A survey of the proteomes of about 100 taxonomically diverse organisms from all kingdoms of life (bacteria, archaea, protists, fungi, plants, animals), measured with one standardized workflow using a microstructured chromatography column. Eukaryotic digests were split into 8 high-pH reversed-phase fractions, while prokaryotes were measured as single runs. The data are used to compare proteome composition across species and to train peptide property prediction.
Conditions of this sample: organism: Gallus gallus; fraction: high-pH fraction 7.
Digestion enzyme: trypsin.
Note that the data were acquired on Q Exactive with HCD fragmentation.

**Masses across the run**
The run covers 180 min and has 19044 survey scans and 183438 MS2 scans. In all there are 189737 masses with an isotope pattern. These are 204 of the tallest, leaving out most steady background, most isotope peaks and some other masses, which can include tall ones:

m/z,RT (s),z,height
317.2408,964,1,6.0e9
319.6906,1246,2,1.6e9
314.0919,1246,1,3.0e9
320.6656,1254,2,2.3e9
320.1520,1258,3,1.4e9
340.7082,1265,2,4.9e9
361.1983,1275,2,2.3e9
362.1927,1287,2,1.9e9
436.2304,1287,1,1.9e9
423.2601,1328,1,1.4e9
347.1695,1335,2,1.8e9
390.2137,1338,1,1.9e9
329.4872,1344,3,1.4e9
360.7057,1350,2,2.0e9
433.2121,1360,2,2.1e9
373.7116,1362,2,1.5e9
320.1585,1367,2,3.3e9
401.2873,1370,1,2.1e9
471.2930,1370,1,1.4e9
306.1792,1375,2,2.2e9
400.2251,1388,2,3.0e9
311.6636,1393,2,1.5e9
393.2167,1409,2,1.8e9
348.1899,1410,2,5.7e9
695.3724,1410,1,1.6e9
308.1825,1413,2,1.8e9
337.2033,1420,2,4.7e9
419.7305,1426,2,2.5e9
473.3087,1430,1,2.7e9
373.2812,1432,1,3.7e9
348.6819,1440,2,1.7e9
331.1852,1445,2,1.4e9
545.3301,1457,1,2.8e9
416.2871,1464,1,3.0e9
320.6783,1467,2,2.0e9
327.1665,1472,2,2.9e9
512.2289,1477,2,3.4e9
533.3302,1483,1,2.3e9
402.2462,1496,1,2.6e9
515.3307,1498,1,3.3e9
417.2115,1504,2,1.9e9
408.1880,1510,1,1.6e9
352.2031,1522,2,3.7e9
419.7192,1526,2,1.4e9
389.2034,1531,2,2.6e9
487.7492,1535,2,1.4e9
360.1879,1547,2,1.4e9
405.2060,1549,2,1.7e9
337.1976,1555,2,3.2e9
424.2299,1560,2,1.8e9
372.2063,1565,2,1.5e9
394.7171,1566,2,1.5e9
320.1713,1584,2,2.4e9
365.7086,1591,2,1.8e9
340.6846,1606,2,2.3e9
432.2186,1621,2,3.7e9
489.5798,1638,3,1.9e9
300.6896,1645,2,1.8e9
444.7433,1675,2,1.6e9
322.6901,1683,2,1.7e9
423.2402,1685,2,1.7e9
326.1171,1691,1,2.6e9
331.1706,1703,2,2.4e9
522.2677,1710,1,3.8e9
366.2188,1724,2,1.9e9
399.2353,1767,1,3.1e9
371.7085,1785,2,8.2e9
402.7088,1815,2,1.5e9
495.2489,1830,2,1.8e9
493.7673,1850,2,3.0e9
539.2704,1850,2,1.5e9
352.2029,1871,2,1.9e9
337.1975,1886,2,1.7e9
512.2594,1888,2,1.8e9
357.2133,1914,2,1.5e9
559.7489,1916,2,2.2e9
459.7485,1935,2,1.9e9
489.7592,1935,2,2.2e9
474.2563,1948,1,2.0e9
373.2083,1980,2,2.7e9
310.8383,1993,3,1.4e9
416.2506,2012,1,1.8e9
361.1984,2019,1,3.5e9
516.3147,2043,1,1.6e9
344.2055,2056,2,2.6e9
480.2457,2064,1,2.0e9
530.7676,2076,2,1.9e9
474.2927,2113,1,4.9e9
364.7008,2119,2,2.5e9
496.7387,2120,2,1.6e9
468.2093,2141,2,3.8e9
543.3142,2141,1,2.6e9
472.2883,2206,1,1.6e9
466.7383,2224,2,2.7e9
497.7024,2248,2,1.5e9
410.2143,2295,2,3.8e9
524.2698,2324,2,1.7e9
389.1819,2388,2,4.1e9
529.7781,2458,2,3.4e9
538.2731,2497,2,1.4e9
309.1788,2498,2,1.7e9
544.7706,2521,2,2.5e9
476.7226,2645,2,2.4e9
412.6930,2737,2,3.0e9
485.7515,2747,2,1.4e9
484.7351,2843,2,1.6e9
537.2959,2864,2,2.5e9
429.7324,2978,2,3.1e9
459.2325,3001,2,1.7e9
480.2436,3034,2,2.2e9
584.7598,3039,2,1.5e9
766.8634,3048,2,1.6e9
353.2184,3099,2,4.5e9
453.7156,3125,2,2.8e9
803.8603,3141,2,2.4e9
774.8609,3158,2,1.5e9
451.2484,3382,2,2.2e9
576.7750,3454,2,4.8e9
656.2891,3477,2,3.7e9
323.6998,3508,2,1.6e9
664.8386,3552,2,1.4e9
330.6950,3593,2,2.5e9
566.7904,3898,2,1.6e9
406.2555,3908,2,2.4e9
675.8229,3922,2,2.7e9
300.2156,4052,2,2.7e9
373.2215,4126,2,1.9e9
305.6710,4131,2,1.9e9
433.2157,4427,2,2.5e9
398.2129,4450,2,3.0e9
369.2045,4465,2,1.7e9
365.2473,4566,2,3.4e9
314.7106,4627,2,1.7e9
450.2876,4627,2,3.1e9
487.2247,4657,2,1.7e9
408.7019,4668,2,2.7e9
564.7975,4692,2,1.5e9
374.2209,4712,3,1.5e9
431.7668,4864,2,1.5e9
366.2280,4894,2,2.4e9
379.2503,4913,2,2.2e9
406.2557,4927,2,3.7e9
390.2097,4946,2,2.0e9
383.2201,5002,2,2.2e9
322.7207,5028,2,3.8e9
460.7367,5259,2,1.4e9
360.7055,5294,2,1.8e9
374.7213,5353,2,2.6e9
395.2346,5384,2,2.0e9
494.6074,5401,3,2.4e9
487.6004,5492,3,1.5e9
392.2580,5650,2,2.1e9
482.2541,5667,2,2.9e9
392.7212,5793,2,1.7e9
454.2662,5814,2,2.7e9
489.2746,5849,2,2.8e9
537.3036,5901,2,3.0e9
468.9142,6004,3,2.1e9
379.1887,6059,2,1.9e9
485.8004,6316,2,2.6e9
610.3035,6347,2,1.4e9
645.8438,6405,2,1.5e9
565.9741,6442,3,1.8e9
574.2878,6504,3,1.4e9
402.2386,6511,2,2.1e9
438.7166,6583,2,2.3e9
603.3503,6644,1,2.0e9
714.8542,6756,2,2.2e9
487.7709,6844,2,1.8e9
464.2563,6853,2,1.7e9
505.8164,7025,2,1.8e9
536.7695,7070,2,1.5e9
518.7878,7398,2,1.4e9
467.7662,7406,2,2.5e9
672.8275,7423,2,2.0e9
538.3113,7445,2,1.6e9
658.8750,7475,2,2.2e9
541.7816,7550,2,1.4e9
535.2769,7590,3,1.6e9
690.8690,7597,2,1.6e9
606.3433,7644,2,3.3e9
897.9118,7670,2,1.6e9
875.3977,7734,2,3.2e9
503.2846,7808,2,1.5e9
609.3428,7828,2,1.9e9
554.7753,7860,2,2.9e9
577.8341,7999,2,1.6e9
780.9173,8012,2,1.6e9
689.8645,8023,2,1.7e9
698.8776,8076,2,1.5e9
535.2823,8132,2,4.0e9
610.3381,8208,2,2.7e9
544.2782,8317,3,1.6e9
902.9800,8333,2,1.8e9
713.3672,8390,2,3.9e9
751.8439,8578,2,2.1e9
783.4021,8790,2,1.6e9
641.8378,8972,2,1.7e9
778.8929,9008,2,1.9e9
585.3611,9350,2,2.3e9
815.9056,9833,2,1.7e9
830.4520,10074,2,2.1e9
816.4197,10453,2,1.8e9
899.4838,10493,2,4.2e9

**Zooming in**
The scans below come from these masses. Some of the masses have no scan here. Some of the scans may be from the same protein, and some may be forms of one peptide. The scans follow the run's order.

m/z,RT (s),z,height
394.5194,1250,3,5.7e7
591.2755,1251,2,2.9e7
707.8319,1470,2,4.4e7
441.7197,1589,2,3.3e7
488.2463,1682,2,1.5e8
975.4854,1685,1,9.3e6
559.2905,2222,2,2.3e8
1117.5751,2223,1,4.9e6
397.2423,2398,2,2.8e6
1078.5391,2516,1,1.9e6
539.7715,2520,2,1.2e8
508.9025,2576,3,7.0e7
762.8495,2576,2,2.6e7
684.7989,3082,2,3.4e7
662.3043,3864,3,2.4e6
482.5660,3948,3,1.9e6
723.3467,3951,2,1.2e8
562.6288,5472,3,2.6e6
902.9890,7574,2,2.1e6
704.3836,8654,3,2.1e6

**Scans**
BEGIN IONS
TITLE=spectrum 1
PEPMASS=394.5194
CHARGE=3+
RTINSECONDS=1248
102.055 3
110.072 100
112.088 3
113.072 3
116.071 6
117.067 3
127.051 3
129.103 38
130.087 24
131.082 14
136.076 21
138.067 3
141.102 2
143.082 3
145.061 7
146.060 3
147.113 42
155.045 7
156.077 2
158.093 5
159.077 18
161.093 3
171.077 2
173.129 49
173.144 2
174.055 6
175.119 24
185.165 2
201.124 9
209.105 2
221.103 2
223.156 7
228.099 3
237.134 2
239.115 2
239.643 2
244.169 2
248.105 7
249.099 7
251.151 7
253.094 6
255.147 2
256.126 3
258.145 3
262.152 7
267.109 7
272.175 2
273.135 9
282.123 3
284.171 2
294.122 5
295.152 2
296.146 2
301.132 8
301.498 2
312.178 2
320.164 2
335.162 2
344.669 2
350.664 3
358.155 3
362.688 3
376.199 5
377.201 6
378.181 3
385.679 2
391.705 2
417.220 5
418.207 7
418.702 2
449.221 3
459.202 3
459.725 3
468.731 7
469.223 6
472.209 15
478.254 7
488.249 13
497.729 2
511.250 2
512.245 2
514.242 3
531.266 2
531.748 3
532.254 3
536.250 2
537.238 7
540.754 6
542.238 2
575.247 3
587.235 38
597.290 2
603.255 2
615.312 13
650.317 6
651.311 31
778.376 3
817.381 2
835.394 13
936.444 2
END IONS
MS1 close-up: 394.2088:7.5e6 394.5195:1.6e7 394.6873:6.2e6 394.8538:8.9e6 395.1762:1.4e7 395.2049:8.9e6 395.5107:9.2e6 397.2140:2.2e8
Best candidate: TGSTGYHTTEK
Conf.: 99%
Source protein: Synemin (Q90662)
Fragment assignments: y1 (147.113); y3 (377.201); y4 (478.254); y5 (615.312); y6 (778.376); y7 (835.394); y7++ (418.207); y8 (936.444); y8++ (468.731); y9++ (512.245); y10++ (540.754); b2 (159.077); y1-H2O (129.103); y1-NH3 (130.087); y2-H2O (258.145); y5-H2O (597.290); y7-H2O (817.381); y8-H2O++ (459.725); y10-H2O++ (531.748); b3-H2O (228.099); a2 (131.082); int. GYH (358.155); int. TGYH (459.202); immonium E (102.055); immonium H (110.072); immonium Y (136.076); y10-H2O++ isotope (532.254)

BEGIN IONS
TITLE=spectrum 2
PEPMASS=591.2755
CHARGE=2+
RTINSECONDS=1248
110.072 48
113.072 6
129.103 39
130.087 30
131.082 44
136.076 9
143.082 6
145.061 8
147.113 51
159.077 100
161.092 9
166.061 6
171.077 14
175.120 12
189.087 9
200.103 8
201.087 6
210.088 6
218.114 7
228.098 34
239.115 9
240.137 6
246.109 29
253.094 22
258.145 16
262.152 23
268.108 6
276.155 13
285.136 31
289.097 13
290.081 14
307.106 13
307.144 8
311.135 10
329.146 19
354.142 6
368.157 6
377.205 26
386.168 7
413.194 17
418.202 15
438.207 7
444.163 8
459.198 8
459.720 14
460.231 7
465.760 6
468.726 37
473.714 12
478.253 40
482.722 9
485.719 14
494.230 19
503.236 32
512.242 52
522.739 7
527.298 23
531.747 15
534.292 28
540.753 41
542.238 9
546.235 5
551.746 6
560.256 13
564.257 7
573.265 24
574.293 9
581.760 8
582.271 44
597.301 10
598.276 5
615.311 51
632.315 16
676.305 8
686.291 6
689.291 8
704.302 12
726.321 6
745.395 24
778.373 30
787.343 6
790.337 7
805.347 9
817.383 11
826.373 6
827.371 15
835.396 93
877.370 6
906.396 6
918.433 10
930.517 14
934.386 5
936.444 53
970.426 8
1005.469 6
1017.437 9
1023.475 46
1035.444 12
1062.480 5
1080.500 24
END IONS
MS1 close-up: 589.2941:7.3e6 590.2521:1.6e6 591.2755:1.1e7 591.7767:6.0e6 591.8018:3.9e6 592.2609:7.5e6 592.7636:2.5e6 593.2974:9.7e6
The same neutral mass as scan 1, at another charge and at about the same time. Recurring here: scan 1's y5, y6, y7, y7++, y8, y8++, y9++ and y10++.
Best candidate: TGSTGYHTTEK
Conf.: 99%
Source protein: Synemin (Q90662)
Fragment assignments: y1 (147.113); y2 (276.155); y3 (377.205); y4 (478.253); y5 (615.311); y6 (778.373); y7 (835.396); y7++ (418.202); y8 (936.444); y8++ (468.726); y9 (1023.475); y9++ (512.242); y10 (1080.500); y10++ (540.753); b2 (159.077); b3 (246.109); b7 (704.302); b8 (805.347); b9 (906.396); b10 (1035.444); y1-H2O (129.103); y1-NH3 (130.087); y2-H2O (258.145); y5-H2O (597.301); y7-H2O (817.383); y8-H2O (918.433); y8-H2O++ (459.720); y9-H2O (1005.469); y9-H2O++ (503.236); y10-H2O (1062.480); y10-H2O++ (531.747); b3-H2O (228.098); b4-H2O (329.146); b5-H2O (386.168); b7-H2O (686.291); b8-H2O (787.343); b10-H2O (1017.437); a2 (131.082); a3 (218.114); a7 (676.305); parent-H2O++ (582.271); int. GS (145.061); int. ST-CO (161.092); int. ST-H2O (171.077); int. ST (189.087); int. HT (239.115); int. TGYH (459.198); immonium H (110.072); immonium Y (136.076)

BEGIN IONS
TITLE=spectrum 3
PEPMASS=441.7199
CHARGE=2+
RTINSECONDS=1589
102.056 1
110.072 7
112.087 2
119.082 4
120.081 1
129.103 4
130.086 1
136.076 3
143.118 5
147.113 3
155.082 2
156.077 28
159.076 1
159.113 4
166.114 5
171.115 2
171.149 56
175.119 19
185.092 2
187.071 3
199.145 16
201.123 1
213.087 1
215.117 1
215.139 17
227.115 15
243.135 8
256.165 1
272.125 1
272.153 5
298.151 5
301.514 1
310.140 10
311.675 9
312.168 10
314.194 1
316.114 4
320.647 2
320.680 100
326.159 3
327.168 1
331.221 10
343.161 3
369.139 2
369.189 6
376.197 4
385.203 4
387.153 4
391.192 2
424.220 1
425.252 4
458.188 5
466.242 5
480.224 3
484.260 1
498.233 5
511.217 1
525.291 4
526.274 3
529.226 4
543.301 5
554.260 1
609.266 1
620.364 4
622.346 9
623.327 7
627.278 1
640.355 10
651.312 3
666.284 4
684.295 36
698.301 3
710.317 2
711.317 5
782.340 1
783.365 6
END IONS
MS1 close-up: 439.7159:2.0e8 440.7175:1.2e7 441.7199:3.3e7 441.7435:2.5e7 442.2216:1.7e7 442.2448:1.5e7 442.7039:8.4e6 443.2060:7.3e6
Best candidate: VVGEEAAAH
Conf.: 99%
Source protein: Synemin (Q90662)
Fragment assignments: y1 (156.077); y2 (227.115); y3 (298.151); y4 (369.189); y5 (498.233); y6 (627.278); y7 (684.295); y8 (783.365); b2 (199.145); b3 (256.165); y5-H2O (480.224); y6-H2O (609.266); y7-H2O (666.284); a2 (171.149); int. EAA (272.125); int. GEE (316.114); int. EAAA (343.161); int. GEEA (387.153); immonium E (102.056); immonium H (110.072)

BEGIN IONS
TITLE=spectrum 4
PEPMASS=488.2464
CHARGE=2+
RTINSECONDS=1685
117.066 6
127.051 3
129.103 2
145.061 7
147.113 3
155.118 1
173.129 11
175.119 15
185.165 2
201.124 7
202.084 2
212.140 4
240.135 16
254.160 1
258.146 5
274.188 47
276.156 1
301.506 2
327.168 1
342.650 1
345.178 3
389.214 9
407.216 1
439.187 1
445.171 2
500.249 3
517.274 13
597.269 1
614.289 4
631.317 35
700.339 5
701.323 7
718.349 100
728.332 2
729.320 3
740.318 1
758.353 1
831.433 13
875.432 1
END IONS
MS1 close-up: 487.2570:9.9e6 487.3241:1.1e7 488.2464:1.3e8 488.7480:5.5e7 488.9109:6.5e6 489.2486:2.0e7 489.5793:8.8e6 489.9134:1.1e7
Best candidate: GSLSNQDVR
Conf.: 99%
Source protein: Synemin (Q90662)
Fragment assignments: y1 (175.119); y2 (274.188); y3 (389.214); y4 (517.274); y5 (631.317); y6 (718.349); y7 (831.433); b2 (145.061); b3 (258.146); b4 (345.178); y4-NH3 (500.249); y5-NH3 (614.289); y6-H2O (700.339); y6-NH3 (701.323); y7-H2O++ (407.216); b2-H2O (127.051); b3-H2O (240.135); b4-H2O (327.168); a2 (117.066); int. SL-CO (173.129); int. SL (201.124); int. SN (202.084); int. SNQD (445.171)

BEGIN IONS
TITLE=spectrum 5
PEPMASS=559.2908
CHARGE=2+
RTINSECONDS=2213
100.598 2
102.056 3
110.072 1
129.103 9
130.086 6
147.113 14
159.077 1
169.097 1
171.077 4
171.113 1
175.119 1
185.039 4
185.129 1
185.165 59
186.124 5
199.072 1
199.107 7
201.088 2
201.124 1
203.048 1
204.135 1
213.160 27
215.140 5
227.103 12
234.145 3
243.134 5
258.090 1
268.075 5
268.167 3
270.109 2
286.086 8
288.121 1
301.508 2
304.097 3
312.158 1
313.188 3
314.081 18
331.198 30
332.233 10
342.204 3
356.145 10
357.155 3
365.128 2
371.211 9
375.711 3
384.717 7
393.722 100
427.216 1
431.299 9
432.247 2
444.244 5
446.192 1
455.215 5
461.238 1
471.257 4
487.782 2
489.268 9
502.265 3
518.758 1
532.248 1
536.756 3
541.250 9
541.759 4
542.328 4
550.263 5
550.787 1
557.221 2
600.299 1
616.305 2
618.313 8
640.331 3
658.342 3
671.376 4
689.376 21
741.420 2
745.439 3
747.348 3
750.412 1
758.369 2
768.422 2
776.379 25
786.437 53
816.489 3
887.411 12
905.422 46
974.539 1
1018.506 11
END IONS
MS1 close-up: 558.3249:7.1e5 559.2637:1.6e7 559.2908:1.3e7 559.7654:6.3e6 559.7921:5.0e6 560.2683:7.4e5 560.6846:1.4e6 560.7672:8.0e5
Best candidate: VLESAEGTPSK
Conf.: 99%
Source protein: Synemin (Q90662)
Fragment assignments: y1 (147.113); y2 (234.145); y3 (331.198); y4 (432.247); y5 (489.268); y6 (618.313); y8 (776.379); y9 (905.422); y10 (1018.506); b2 (213.160); b3 (342.204); y1-H2O (129.103); y1-NH3 (130.086); y3-H2O (313.188); y5-H2O (471.257); y6-H2O (600.299); y8-H2O (758.369); y9-H2O (887.411); a2 (185.165); int. ESA-H2O (270.109); int. ESA (288.121); immonium E (102.056)

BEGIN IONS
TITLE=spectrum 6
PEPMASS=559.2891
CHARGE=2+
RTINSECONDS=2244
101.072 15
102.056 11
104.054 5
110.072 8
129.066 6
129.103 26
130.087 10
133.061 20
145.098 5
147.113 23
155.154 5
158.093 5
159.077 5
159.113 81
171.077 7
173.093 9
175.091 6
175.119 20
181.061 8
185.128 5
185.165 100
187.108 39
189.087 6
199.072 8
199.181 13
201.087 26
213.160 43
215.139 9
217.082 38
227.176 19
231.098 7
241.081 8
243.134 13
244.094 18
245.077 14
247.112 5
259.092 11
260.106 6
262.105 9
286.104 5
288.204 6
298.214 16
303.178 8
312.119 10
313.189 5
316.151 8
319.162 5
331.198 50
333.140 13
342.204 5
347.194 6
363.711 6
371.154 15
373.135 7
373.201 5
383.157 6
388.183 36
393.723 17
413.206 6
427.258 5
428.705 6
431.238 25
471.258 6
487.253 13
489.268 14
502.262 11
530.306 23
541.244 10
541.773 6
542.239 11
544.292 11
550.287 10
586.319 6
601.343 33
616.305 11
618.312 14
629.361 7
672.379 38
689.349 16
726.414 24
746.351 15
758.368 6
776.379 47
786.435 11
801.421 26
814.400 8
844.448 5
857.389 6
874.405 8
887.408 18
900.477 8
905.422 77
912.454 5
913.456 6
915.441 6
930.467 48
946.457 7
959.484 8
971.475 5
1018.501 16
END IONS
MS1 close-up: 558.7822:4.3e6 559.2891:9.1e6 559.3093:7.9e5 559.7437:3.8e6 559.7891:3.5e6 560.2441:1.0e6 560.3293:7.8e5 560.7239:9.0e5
The same precursor as scan 5. Shared peaks include that scan's b3, y1, y3, y5, y6, y8, y9 and y10.
Best candidate: VLESAEGTPSK
Conf.: 99%
Source protein: Synemin (Q90662)
Fragment assignments: y1 (147.113); y3 (331.198); y5 (489.268); y6 (618.312); y7 (689.349); y8 (776.379); y9 (905.422); y10 (1018.501); b2 (213.160); b3 (342.204); b10 (971.475); y1-H2O (129.103); y1-NH3 (130.087); y3-H2O (313.189); y5-H2O (471.258); y8-H2O (758.368); y9-H2O (887.408); a2 (185.165); parent-H2O++ (550.287); immonium E (102.056)

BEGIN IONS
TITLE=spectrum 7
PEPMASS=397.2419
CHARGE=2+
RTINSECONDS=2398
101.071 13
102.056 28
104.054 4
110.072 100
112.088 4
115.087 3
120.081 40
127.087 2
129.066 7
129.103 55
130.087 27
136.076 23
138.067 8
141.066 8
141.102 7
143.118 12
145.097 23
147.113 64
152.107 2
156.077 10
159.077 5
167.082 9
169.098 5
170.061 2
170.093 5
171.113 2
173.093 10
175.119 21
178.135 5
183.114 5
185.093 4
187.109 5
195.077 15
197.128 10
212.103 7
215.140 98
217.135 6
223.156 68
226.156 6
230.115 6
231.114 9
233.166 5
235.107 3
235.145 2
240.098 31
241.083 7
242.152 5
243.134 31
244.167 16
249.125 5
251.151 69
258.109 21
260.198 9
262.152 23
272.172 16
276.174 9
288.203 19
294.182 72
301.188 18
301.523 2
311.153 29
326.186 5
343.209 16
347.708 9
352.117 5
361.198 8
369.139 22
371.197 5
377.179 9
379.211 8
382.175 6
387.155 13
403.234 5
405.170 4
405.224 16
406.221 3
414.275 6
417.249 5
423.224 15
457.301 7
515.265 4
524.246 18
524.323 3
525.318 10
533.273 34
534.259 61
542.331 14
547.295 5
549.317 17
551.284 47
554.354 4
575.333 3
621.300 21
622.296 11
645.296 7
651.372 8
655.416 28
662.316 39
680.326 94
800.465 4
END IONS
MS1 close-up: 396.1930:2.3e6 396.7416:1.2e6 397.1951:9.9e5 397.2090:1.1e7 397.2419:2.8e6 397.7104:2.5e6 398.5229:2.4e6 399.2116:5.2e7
Best candidate: HIQLGPK selected as M+1
Conf.: 99%
Source protein: Synemin (Q90662)
Fragment assignments: y1 (147.113); y2 (244.167); y3 (301.188); y4 (414.275); y5 (542.331); y6 (655.416); b2 (251.151); b3 (379.211); b5 (549.317); y1-H2O (129.103); y1-NH3 (130.087); y2-H2O (226.156); b3-H2O (361.198); a2 (223.156); immonium Q (101.071); immonium H (110.072)

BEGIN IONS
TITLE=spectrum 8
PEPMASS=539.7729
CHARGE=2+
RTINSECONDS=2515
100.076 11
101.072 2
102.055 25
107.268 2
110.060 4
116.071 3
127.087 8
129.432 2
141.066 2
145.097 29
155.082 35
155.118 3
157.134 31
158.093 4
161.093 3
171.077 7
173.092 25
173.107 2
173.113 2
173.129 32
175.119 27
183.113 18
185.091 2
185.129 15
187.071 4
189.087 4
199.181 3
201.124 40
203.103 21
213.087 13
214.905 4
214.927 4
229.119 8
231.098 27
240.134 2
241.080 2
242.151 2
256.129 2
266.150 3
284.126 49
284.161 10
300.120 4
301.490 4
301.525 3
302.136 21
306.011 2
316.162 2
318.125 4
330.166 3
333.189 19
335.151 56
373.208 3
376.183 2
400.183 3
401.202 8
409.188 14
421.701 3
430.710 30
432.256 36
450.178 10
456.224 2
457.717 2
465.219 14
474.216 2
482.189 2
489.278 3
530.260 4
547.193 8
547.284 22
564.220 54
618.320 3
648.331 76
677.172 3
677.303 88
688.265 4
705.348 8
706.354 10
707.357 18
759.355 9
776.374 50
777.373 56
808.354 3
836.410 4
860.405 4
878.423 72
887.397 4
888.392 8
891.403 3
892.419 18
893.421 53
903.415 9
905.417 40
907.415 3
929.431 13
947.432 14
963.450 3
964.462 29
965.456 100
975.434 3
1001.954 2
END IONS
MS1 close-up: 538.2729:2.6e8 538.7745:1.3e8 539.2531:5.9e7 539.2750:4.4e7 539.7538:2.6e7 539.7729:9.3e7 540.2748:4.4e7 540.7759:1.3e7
Best candidate: ISTETDVSAR
Conf.: 99%
Source protein: Synemin (Q90662)
Fragment assignments: y1 (175.119); y3 (333.189); y4 (432.256); y5 (547.284); y6 (648.331); y7 (777.373); y8 (878.423); y9 (965.456); b2 (201.124); y1-NH3 (158.093); y3-NH3 (316.162); y5-NH3 (530.260); y8-H2O (860.405); y8-H2O++ (430.710); b2-H2O (183.113); b3-H2O (284.161); a2 (173.129); immonium E (102.055)
Likely also present: ATEVLNDC(+57.02)R/2 at m/z 539.25, with b2 (173.092); b3 (302.136); y2 (335.151); b4 (401.202); y3 (450.178); y4 (564.220); y5 (677.303); y6 (776.374); y7 (905.417)

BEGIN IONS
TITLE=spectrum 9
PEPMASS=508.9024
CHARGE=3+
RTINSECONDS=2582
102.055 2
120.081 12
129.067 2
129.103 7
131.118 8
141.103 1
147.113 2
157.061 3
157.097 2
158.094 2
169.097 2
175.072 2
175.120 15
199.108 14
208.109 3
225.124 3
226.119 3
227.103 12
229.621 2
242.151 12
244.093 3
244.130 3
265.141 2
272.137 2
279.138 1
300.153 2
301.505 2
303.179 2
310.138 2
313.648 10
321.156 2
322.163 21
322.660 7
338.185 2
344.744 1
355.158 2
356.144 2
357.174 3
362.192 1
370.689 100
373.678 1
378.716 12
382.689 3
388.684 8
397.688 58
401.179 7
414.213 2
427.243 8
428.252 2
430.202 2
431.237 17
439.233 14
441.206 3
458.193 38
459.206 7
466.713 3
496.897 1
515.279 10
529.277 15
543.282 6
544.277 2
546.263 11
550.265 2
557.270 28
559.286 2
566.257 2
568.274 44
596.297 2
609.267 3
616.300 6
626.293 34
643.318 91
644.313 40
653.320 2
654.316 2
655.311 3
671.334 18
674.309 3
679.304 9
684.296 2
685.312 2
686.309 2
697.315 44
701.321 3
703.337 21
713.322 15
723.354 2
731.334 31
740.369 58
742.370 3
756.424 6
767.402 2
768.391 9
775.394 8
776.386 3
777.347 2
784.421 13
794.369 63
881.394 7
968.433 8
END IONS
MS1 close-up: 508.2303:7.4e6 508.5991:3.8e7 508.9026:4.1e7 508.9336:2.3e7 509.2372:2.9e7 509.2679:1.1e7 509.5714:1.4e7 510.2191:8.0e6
Best candidate: RDEGVSSPEETYR
Conf.: 99%
Source protein: Synemin (Q90662)
Fragment assignments: y1 (175.120); y2 (338.185); y3 (439.233); y4 (568.274); y5 (697.315); y6 (794.369); y6++ (397.688); y7 (881.394); y7++ (441.206); y8 (968.433); b2 (272.137); b3 (401.179); b5 (557.270); b5++ (279.138); b7 (731.334); y1-NH3 (158.094); y2-NH3 (321.156); y4-H2O (550.265); y5-H2O (679.304); y6-NH3 (777.347); y6-H2O++ (388.684); b6-H2O (626.293); b6-H2O++ (313.648); b7-H2O (713.322); a5 (529.277); a7 (703.337); int. GV-CO (129.103); int. SS-H2O (157.061); int. GV (157.097); int. SS (175.072); int. PE-CO (199.108); int. GVS-H2O (226.119); int. PE (227.103); int. GVS (244.130); int. PEE (356.144); immonium E (102.055)

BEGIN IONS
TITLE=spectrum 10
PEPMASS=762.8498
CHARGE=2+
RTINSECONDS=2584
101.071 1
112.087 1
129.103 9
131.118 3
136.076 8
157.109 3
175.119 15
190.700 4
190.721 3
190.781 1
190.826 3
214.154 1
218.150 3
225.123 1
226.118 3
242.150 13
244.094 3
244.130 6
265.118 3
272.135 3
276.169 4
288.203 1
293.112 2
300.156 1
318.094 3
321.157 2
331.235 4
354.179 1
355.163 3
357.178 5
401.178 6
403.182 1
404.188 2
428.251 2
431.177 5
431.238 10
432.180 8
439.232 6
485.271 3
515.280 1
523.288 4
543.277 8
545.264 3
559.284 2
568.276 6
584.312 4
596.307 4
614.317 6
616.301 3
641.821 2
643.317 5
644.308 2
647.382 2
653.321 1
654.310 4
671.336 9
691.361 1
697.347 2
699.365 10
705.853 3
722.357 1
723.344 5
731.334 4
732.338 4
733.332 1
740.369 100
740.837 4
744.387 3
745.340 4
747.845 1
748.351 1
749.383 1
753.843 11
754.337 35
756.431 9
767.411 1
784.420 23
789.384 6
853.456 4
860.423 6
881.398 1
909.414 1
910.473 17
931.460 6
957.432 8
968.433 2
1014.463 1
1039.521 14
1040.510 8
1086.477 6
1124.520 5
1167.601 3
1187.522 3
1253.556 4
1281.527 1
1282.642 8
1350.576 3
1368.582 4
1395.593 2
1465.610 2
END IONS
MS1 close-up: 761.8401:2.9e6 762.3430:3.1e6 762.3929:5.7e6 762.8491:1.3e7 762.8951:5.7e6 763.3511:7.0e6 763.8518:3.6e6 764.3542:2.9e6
Same neutral mass as scan 9, at another charge and at about the same time. Shared peaks include that scan's b2, b3, b7, y1, y3, y4, y7 and y8.
Best candidate: RDEGVSSPEETYR
Conf.: 99%
Source protein: Synemin (Q90662)
Fragment assignments: y1 (175.119); y3 (439.232); y4 (568.276); y7 (881.398); y8 (968.433); y10 (1124.520); y11 (1253.556); y12 (1368.582); b2 (272.135); b3 (401.178); b6 (644.308); b7 (731.334); b9 (957.432); b10 (1086.477); b11 (1187.522); b12 (1350.576); y1-H2O (157.109); y2-NH3 (321.157); parent-H2O++ (753.843); parent-NH3++ (754.337); int. GVS-H2O (226.118); int. GVS (244.130); immonium R-NH3 (112.087); immonium Y (136.076)

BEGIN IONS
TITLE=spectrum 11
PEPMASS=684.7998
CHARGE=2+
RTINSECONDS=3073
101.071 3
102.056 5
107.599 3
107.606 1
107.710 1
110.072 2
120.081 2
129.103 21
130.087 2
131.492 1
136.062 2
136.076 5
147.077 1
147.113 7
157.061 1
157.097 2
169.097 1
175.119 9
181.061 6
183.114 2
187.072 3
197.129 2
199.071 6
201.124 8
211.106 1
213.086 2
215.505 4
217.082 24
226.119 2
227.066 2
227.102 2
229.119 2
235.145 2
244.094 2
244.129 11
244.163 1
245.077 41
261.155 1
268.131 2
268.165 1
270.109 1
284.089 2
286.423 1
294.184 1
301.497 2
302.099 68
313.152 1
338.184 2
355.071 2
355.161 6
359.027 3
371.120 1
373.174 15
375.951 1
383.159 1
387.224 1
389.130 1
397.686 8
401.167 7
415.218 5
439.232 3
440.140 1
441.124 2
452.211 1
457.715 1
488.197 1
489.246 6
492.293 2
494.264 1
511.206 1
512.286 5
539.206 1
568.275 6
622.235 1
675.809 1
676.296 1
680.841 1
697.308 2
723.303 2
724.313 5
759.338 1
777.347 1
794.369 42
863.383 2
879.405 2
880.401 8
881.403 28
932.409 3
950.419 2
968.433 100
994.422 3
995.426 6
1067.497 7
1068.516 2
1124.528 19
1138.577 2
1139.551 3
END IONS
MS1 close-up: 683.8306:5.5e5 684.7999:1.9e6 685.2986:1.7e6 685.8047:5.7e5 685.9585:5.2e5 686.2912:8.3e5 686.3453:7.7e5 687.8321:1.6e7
Against scan 10, the neutral mass is about 156.10 Da lighter. The peaks in common include scan 10's y1, y3, y4, y7, y8 and y10. Shifted by that mass: that scan's b3 to 245.077 (b2 here), b6 to 488.197 (b5 here).
Best candidate: DEGVSSPEETYR
Conf.: 99%
Source protein: Synemin (Q90662)
Fragment assignments: y1 (175.119); y2 (338.184); y3 (439.232); y4 (568.275); y5 (697.308); y6 (794.369); y6++ (397.686); y7 (881.403); y8 (968.433); y9 (1067.497); y10 (1124.528); b2 (245.077); b3 (302.099); b4 (401.167); b5 (488.197); y6-NH3 (777.347); y7-H2O (863.383); y8-H2O (950.419); b2-H2O (227.066); b3-H2O (284.089); b4-H2O (383.159); a2 (217.082); a4 (373.174); parent-NH3++ (676.296); int. GV-CO (129.103); int. GV (157.097); int. EG (187.072); int. GVS-H2O (226.119); int. PE (227.102); int. GVS (244.129); immonium E (102.056); immonium Y (136.076)

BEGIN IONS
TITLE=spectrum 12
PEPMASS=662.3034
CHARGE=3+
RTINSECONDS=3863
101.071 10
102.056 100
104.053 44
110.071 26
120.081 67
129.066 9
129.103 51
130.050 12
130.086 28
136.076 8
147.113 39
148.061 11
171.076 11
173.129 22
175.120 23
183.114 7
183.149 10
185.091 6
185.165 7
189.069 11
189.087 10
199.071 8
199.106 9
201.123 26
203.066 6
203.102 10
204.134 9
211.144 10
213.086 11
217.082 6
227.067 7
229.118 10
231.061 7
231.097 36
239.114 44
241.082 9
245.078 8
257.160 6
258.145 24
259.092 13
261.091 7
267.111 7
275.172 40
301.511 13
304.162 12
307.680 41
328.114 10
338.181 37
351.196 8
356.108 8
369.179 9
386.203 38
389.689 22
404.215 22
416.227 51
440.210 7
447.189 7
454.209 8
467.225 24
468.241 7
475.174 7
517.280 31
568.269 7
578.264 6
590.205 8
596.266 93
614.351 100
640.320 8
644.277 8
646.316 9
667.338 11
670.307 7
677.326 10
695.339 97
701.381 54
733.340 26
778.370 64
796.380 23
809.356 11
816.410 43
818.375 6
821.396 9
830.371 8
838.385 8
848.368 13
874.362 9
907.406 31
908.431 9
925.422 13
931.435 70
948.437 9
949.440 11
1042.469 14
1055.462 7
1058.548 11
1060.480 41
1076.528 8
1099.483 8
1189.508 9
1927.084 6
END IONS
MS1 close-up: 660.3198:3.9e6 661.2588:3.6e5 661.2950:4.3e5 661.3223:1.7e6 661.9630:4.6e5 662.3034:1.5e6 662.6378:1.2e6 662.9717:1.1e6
Best candidate: THVEEVTEEDDSPIEQK
Conf.: 99%
Source protein: Synemin (Q90662)
Fragment assignments: y1 (147.113); y2 (275.172); y3 (404.215); y5 (614.351); y5++ (307.680); y6 (701.381); y6++ (351.196); y7 (816.410); y8 (931.435); y9 (1060.480); b2 (239.114); b3 (338.181); b4 (467.225); b5 (596.266); b6 (695.339); b7 (796.380); b8 (925.422); y1-H2O (129.103); y1-NH3 (130.086); y2-H2O (257.160); y2-NH3 (258.145); y3-H2O (386.203); y9-H2O (1042.469); b6-H2O (677.326); b7-H2O (778.370); b7-H2O++ (389.689); b8-H2O++ (454.209); a5 (568.269); a6 (667.338); int. VT-CO (173.129); int. VT-H2O (183.114); int. PI-CO (183.149); int. SP (185.091); int. VT (201.123); int. DS (203.066); int. TE-CO (203.102); int. PI (211.144); int. TE-H2O (213.086); int. ED-CO (217.082); int. ED-H2O (227.067); int. VE (229.118); int. DD (231.061); int. TE (231.097); int. EE-H2O (241.082); int. ED (245.078); int. EE (259.092); immonium Q (101.071); immonium E (102.056); immonium H (110.071)

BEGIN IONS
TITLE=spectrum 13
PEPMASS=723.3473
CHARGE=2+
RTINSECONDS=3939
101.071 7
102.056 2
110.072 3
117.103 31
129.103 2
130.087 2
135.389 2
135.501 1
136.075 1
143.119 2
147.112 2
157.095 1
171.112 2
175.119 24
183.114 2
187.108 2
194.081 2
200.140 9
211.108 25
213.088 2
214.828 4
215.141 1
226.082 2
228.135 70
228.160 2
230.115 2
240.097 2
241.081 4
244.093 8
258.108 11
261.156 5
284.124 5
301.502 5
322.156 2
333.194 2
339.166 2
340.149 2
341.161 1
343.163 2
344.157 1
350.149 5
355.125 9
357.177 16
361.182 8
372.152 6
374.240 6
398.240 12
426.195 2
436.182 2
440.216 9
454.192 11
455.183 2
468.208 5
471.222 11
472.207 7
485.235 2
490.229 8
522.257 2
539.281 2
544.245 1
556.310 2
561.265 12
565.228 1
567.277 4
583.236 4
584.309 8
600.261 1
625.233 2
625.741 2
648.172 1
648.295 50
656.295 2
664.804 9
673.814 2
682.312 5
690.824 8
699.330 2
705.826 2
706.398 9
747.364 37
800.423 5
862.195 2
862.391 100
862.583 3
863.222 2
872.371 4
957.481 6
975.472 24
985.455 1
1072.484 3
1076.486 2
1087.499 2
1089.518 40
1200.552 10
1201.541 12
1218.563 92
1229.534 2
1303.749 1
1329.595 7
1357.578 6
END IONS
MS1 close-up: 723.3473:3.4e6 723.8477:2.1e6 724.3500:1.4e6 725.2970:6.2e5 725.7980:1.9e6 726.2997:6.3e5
Best candidate: VQENIDVSAEADR
Conf.: 99%
Source protein: Synemin (Q90662)
Fragment assignments: y1 (175.119); y3 (361.182); y4 (490.229); y5 (561.265); y6 (648.295); y7 (747.364); y8 (862.391); y9 (975.472); y10 (1089.518); y11 (1218.563); y12++ (673.814); b2 (228.135); b3 (357.177); b4 (471.222); b5 (584.309); b6 (699.330); y3-NH3 (344.157); y10-NH3 (1072.484); y11-H2O (1200.552); y11-NH3 (1201.541); y12-NH3 (1329.595); y12-H2O++ (664.804); b2-NH3 (211.108); b3-H2O (339.166); b3-NH3 (340.149); b4-NH3 (454.192); b5-NH3 (567.277); b6-NH3 (682.312); a2 (200.140); a5 (556.310); int. VS (187.108); int. EN-H2O (226.082); int. QE-CO (230.115); int. QE-H2O (240.097); int. EN (244.093); int. QE (258.108); int. NID (343.163); int. QEN (372.152); int. ENID (472.207); int. QENI (485.235); immonium Q (101.071); immonium E (102.056)

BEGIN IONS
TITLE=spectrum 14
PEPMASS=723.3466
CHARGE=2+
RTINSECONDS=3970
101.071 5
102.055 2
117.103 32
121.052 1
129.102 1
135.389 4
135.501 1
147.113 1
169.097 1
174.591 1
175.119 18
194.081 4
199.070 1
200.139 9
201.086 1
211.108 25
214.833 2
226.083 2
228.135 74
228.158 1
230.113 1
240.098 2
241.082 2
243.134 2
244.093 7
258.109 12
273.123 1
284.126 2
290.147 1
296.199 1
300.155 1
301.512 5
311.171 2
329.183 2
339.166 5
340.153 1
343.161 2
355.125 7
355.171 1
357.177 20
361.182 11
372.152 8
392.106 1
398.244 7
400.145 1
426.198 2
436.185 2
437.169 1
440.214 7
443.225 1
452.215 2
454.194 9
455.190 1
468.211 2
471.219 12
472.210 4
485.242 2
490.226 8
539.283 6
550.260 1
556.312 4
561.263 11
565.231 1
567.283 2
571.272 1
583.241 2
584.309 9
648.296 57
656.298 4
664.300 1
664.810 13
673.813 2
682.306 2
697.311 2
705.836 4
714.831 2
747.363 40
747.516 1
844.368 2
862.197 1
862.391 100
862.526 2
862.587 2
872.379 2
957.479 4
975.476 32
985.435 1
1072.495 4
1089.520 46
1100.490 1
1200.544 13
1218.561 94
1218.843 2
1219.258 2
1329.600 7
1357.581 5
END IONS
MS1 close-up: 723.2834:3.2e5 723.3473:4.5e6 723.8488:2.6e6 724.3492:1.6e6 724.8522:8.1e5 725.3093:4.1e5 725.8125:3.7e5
The same precursor as scan 13. Recurring here: that scan's y5, y6, y7, y8, y9, y10, y11 and y12++.
Best candidate: VQENIDVSAEADR
Conf.: 99%
Source protein: Synemin (Q90662)
Fragment assignments: y1 (175.119); y2 (290.147); y3 (361.182); y4 (490.226); y5 (561.263); y6 (648.296); y7 (747.363); y8 (862.391); y9 (975.476); y10 (1089.520); y11 (1218.561); y12++ (673.813); b2 (228.135); b3 (357.177); b4 (471.219); b5 (584.309); y2-NH3 (273.123); y4-H2O (472.210); y10-NH3 (1072.495); y11-H2O (1200.544); y12-NH3 (1329.600); y12-H2O++ (664.810); b2-NH3 (211.108); b3-H2O (339.166); b3-NH3 (340.153); b4-NH3 (454.194); b5-NH3 (567.283); b6-NH3 (682.306); a2 (200.139); a3 (329.183); a4 (443.225); a5 (556.312); parent-NH3++ (714.831); int. AE (201.086); int. EN-H2O (226.083); int. QE-CO (230.113); int. QE-H2O (240.098); int. EN (244.093); int. QE (258.109); int. NID (343.161); int. QEN (372.152); immonium Q (101.071); immonium E (102.055)

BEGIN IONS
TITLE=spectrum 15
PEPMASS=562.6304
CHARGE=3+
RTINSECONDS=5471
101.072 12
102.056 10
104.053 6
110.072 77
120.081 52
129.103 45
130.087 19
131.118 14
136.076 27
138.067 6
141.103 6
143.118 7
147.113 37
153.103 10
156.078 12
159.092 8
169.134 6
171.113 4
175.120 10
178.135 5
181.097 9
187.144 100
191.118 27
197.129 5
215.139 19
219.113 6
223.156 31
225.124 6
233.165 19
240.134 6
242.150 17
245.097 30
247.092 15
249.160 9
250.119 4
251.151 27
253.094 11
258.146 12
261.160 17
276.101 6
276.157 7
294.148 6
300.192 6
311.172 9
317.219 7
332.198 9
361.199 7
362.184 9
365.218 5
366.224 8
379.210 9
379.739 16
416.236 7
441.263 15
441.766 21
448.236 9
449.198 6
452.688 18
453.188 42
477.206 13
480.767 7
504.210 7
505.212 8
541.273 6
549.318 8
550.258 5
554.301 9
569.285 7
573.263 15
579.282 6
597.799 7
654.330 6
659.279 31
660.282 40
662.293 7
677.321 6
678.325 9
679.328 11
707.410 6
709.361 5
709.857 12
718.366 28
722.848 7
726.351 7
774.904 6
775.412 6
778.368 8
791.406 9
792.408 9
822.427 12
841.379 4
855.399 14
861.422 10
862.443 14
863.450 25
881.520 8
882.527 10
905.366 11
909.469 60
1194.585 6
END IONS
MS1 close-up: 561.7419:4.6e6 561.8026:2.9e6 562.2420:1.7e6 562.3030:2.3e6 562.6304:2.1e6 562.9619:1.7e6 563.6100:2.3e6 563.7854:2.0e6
Best candidate: HIQLGPK(+57.02)EFMTAEK
Conf.: 40%
Next best: another sequence or form, probability 60%
Source protein: Synemin (Q90662), if the peptide is right
Fragment assignments: y1 (147.113); y2 (276.157); y4 (448.236); y5 (579.282); y6 (726.351); y7 (855.399); y9++ (569.285); y10 (1194.585); y10++ (597.799); y11++ (654.330); y12++ (718.366); y13++ (774.904); b2 (251.151); b3 (379.210); b5 (549.318); b8++ (480.767); b9++ (554.301); y1-H2O (129.103); y1-NH3 (130.087); y2-H2O (258.146); y12-H2O++ (709.361); y12-NH3++ (709.857); b3-H2O (361.199); b3-NH3 (362.184); a2 (223.156); immonium Q (101.072); immonium E (102.056); immonium M (104.053); immonium H (110.072); immonium F (120.081); y13++ isotope (775.412)

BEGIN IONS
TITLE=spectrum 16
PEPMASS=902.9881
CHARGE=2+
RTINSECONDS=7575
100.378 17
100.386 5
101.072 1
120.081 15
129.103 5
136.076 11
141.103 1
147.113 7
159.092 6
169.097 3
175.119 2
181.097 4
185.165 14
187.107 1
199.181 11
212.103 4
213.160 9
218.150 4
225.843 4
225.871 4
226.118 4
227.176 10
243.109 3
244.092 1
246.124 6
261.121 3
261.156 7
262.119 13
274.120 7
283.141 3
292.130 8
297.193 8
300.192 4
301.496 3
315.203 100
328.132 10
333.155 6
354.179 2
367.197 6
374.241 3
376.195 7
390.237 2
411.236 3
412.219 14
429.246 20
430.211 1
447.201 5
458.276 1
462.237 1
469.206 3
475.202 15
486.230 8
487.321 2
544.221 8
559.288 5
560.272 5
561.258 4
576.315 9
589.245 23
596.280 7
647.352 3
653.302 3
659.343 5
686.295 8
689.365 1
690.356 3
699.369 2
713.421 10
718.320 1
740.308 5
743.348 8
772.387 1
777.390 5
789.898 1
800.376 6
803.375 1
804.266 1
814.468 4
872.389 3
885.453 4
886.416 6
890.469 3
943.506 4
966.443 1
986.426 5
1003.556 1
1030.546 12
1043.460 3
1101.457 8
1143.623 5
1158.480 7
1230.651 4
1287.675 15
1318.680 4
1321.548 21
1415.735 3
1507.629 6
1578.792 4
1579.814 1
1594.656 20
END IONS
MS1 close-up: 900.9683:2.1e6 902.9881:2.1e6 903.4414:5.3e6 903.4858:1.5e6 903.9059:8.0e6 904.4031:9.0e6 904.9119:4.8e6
Best candidate: IIYQGSLSETPELINK
Conf.: 99%
Source protein: Synemin (Q90662)
Fragment assignments: y1 (147.113); y2 (261.156); y3 (374.241); y4 (487.321); y6 (713.421); y7 (814.468); y8 (943.506); y9 (1030.546); y10 (1143.623); y11 (1230.651); y12 (1287.675); y13 (1415.735); y14 (1578.792); y14++ (789.898); b2 (227.176); b3 (390.237); y1-H2O (129.103); y13-H2O++ (699.369); a2 (199.181); immonium Q (101.072); immonium Y (136.076)

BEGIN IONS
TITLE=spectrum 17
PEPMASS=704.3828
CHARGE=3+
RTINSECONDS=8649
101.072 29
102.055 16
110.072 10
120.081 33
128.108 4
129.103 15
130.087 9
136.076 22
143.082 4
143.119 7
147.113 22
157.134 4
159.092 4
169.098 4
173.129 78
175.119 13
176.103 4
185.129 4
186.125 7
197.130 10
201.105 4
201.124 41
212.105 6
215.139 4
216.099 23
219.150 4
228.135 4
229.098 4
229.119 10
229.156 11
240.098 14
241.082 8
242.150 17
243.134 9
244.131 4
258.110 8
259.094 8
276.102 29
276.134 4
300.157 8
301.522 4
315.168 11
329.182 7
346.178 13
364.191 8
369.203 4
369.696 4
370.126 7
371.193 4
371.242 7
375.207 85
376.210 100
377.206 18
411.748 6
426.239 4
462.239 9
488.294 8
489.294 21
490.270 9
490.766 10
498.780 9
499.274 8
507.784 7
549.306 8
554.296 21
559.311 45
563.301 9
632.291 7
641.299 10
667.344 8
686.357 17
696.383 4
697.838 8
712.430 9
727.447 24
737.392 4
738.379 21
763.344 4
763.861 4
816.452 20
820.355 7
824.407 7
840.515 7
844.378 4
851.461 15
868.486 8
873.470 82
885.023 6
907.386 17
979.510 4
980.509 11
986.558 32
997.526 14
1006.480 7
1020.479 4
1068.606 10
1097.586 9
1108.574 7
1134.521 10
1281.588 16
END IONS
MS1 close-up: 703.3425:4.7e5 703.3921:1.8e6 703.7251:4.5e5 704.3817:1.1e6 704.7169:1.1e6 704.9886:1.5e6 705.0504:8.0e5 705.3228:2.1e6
Best candidate: QQLK(+57.02)EALEQLGGSLPESVK
Conf.: 35%
Next best: another sequence or form, probability 65%
Source protein: Synemin (Q90662), if the peptide is right
Fragment assignments: y1 (147.113); y5 (559.311); y8 (816.452); y9 (873.470); y10 (986.558); b7 (868.486); b8 (997.526); b8++ (499.274); b9++ (563.301); y1-H2O (129.103); y1-NH3 (130.087); y2-NH3 (229.156); y11-NH3 (1097.586); y11-NH3++ (549.306); b2-NH3 (240.098); b5-NH3 (667.344); b6-H2O (737.392); b6-NH3 (738.379); b6-H2O++ (369.203); b6-NH3++ (369.696); b7-NH3 (851.461); b7-NH3++ (426.239); b8-H2O (979.510); b8-NH3 (980.509); b8-H2O++ (490.270); b9-NH3 (1108.574); b9-H2O++ (554.296); a1 (101.072); int. LGG (228.135); int. LGGS (315.168); int. LEQ (371.193); immonium E (102.055)

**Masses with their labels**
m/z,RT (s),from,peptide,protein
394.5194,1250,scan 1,TGSTGYHTTEK,Synemin (Q90662)
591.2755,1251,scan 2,TGSTGYHTTEK,Synemin (Q90662)
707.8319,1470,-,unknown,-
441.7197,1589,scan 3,VVGEEAAAH,Synemin (Q90662)
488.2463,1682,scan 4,GSLSNQDVR,Synemin (Q90662)
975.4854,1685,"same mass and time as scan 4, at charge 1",GSLSNQDVR,Synemin (Q90662)
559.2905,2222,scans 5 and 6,VLESAEGTPSK,Synemin (Q90662)
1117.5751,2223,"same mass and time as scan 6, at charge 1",VLESAEGTPSK,Synemin (Q90662)
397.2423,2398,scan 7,HIQLGPK selected as M+1,Synemin (Q90662)
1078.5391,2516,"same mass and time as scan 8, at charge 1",ISTETDVSAR,Synemin (Q90662)
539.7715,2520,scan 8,ISTETDVSAR,Synemin (Q90662)
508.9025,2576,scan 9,RDEGVSSPEETYR,Synemin (Q90662)
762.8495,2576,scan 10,RDEGVSSPEETYR,Synemin (Q90662)
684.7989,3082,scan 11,DEGVSSPEETYR,Synemin (Q90662)
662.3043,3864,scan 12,THVEEVTEEDDSPIEQK,Synemin (Q90662)
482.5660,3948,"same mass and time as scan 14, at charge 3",VQENIDVSAEADR,Synemin (Q90662)
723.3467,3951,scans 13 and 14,VQENIDVSAEADR,Synemin (Q90662)
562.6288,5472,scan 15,HIQLGPK(+57.02)EFMTAEK (only a guess),"Synemin (Q90662), if the peptide is right"
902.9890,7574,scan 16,IIYQGSLSETPELINK,Synemin (Q90662)
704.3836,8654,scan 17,QQLK(+57.02)EALEQLGGSLPESVK (only a guess),"Synemin (Q90662), if the peptide is right"

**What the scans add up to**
- Scans 1, 2, 3, 4, 5, 6, 7, 8, 9, 10, 11, 12, 13, 14 and 16: 11 peptides of Synemin (Q90662). These scans cover residues 748-769, 771-781, 867-883, 931-952, 1100-1109, 1130-1140, 1350-1356 and 1405-1420 of its 1604 residues. Scans 15 and 17 may belong here too.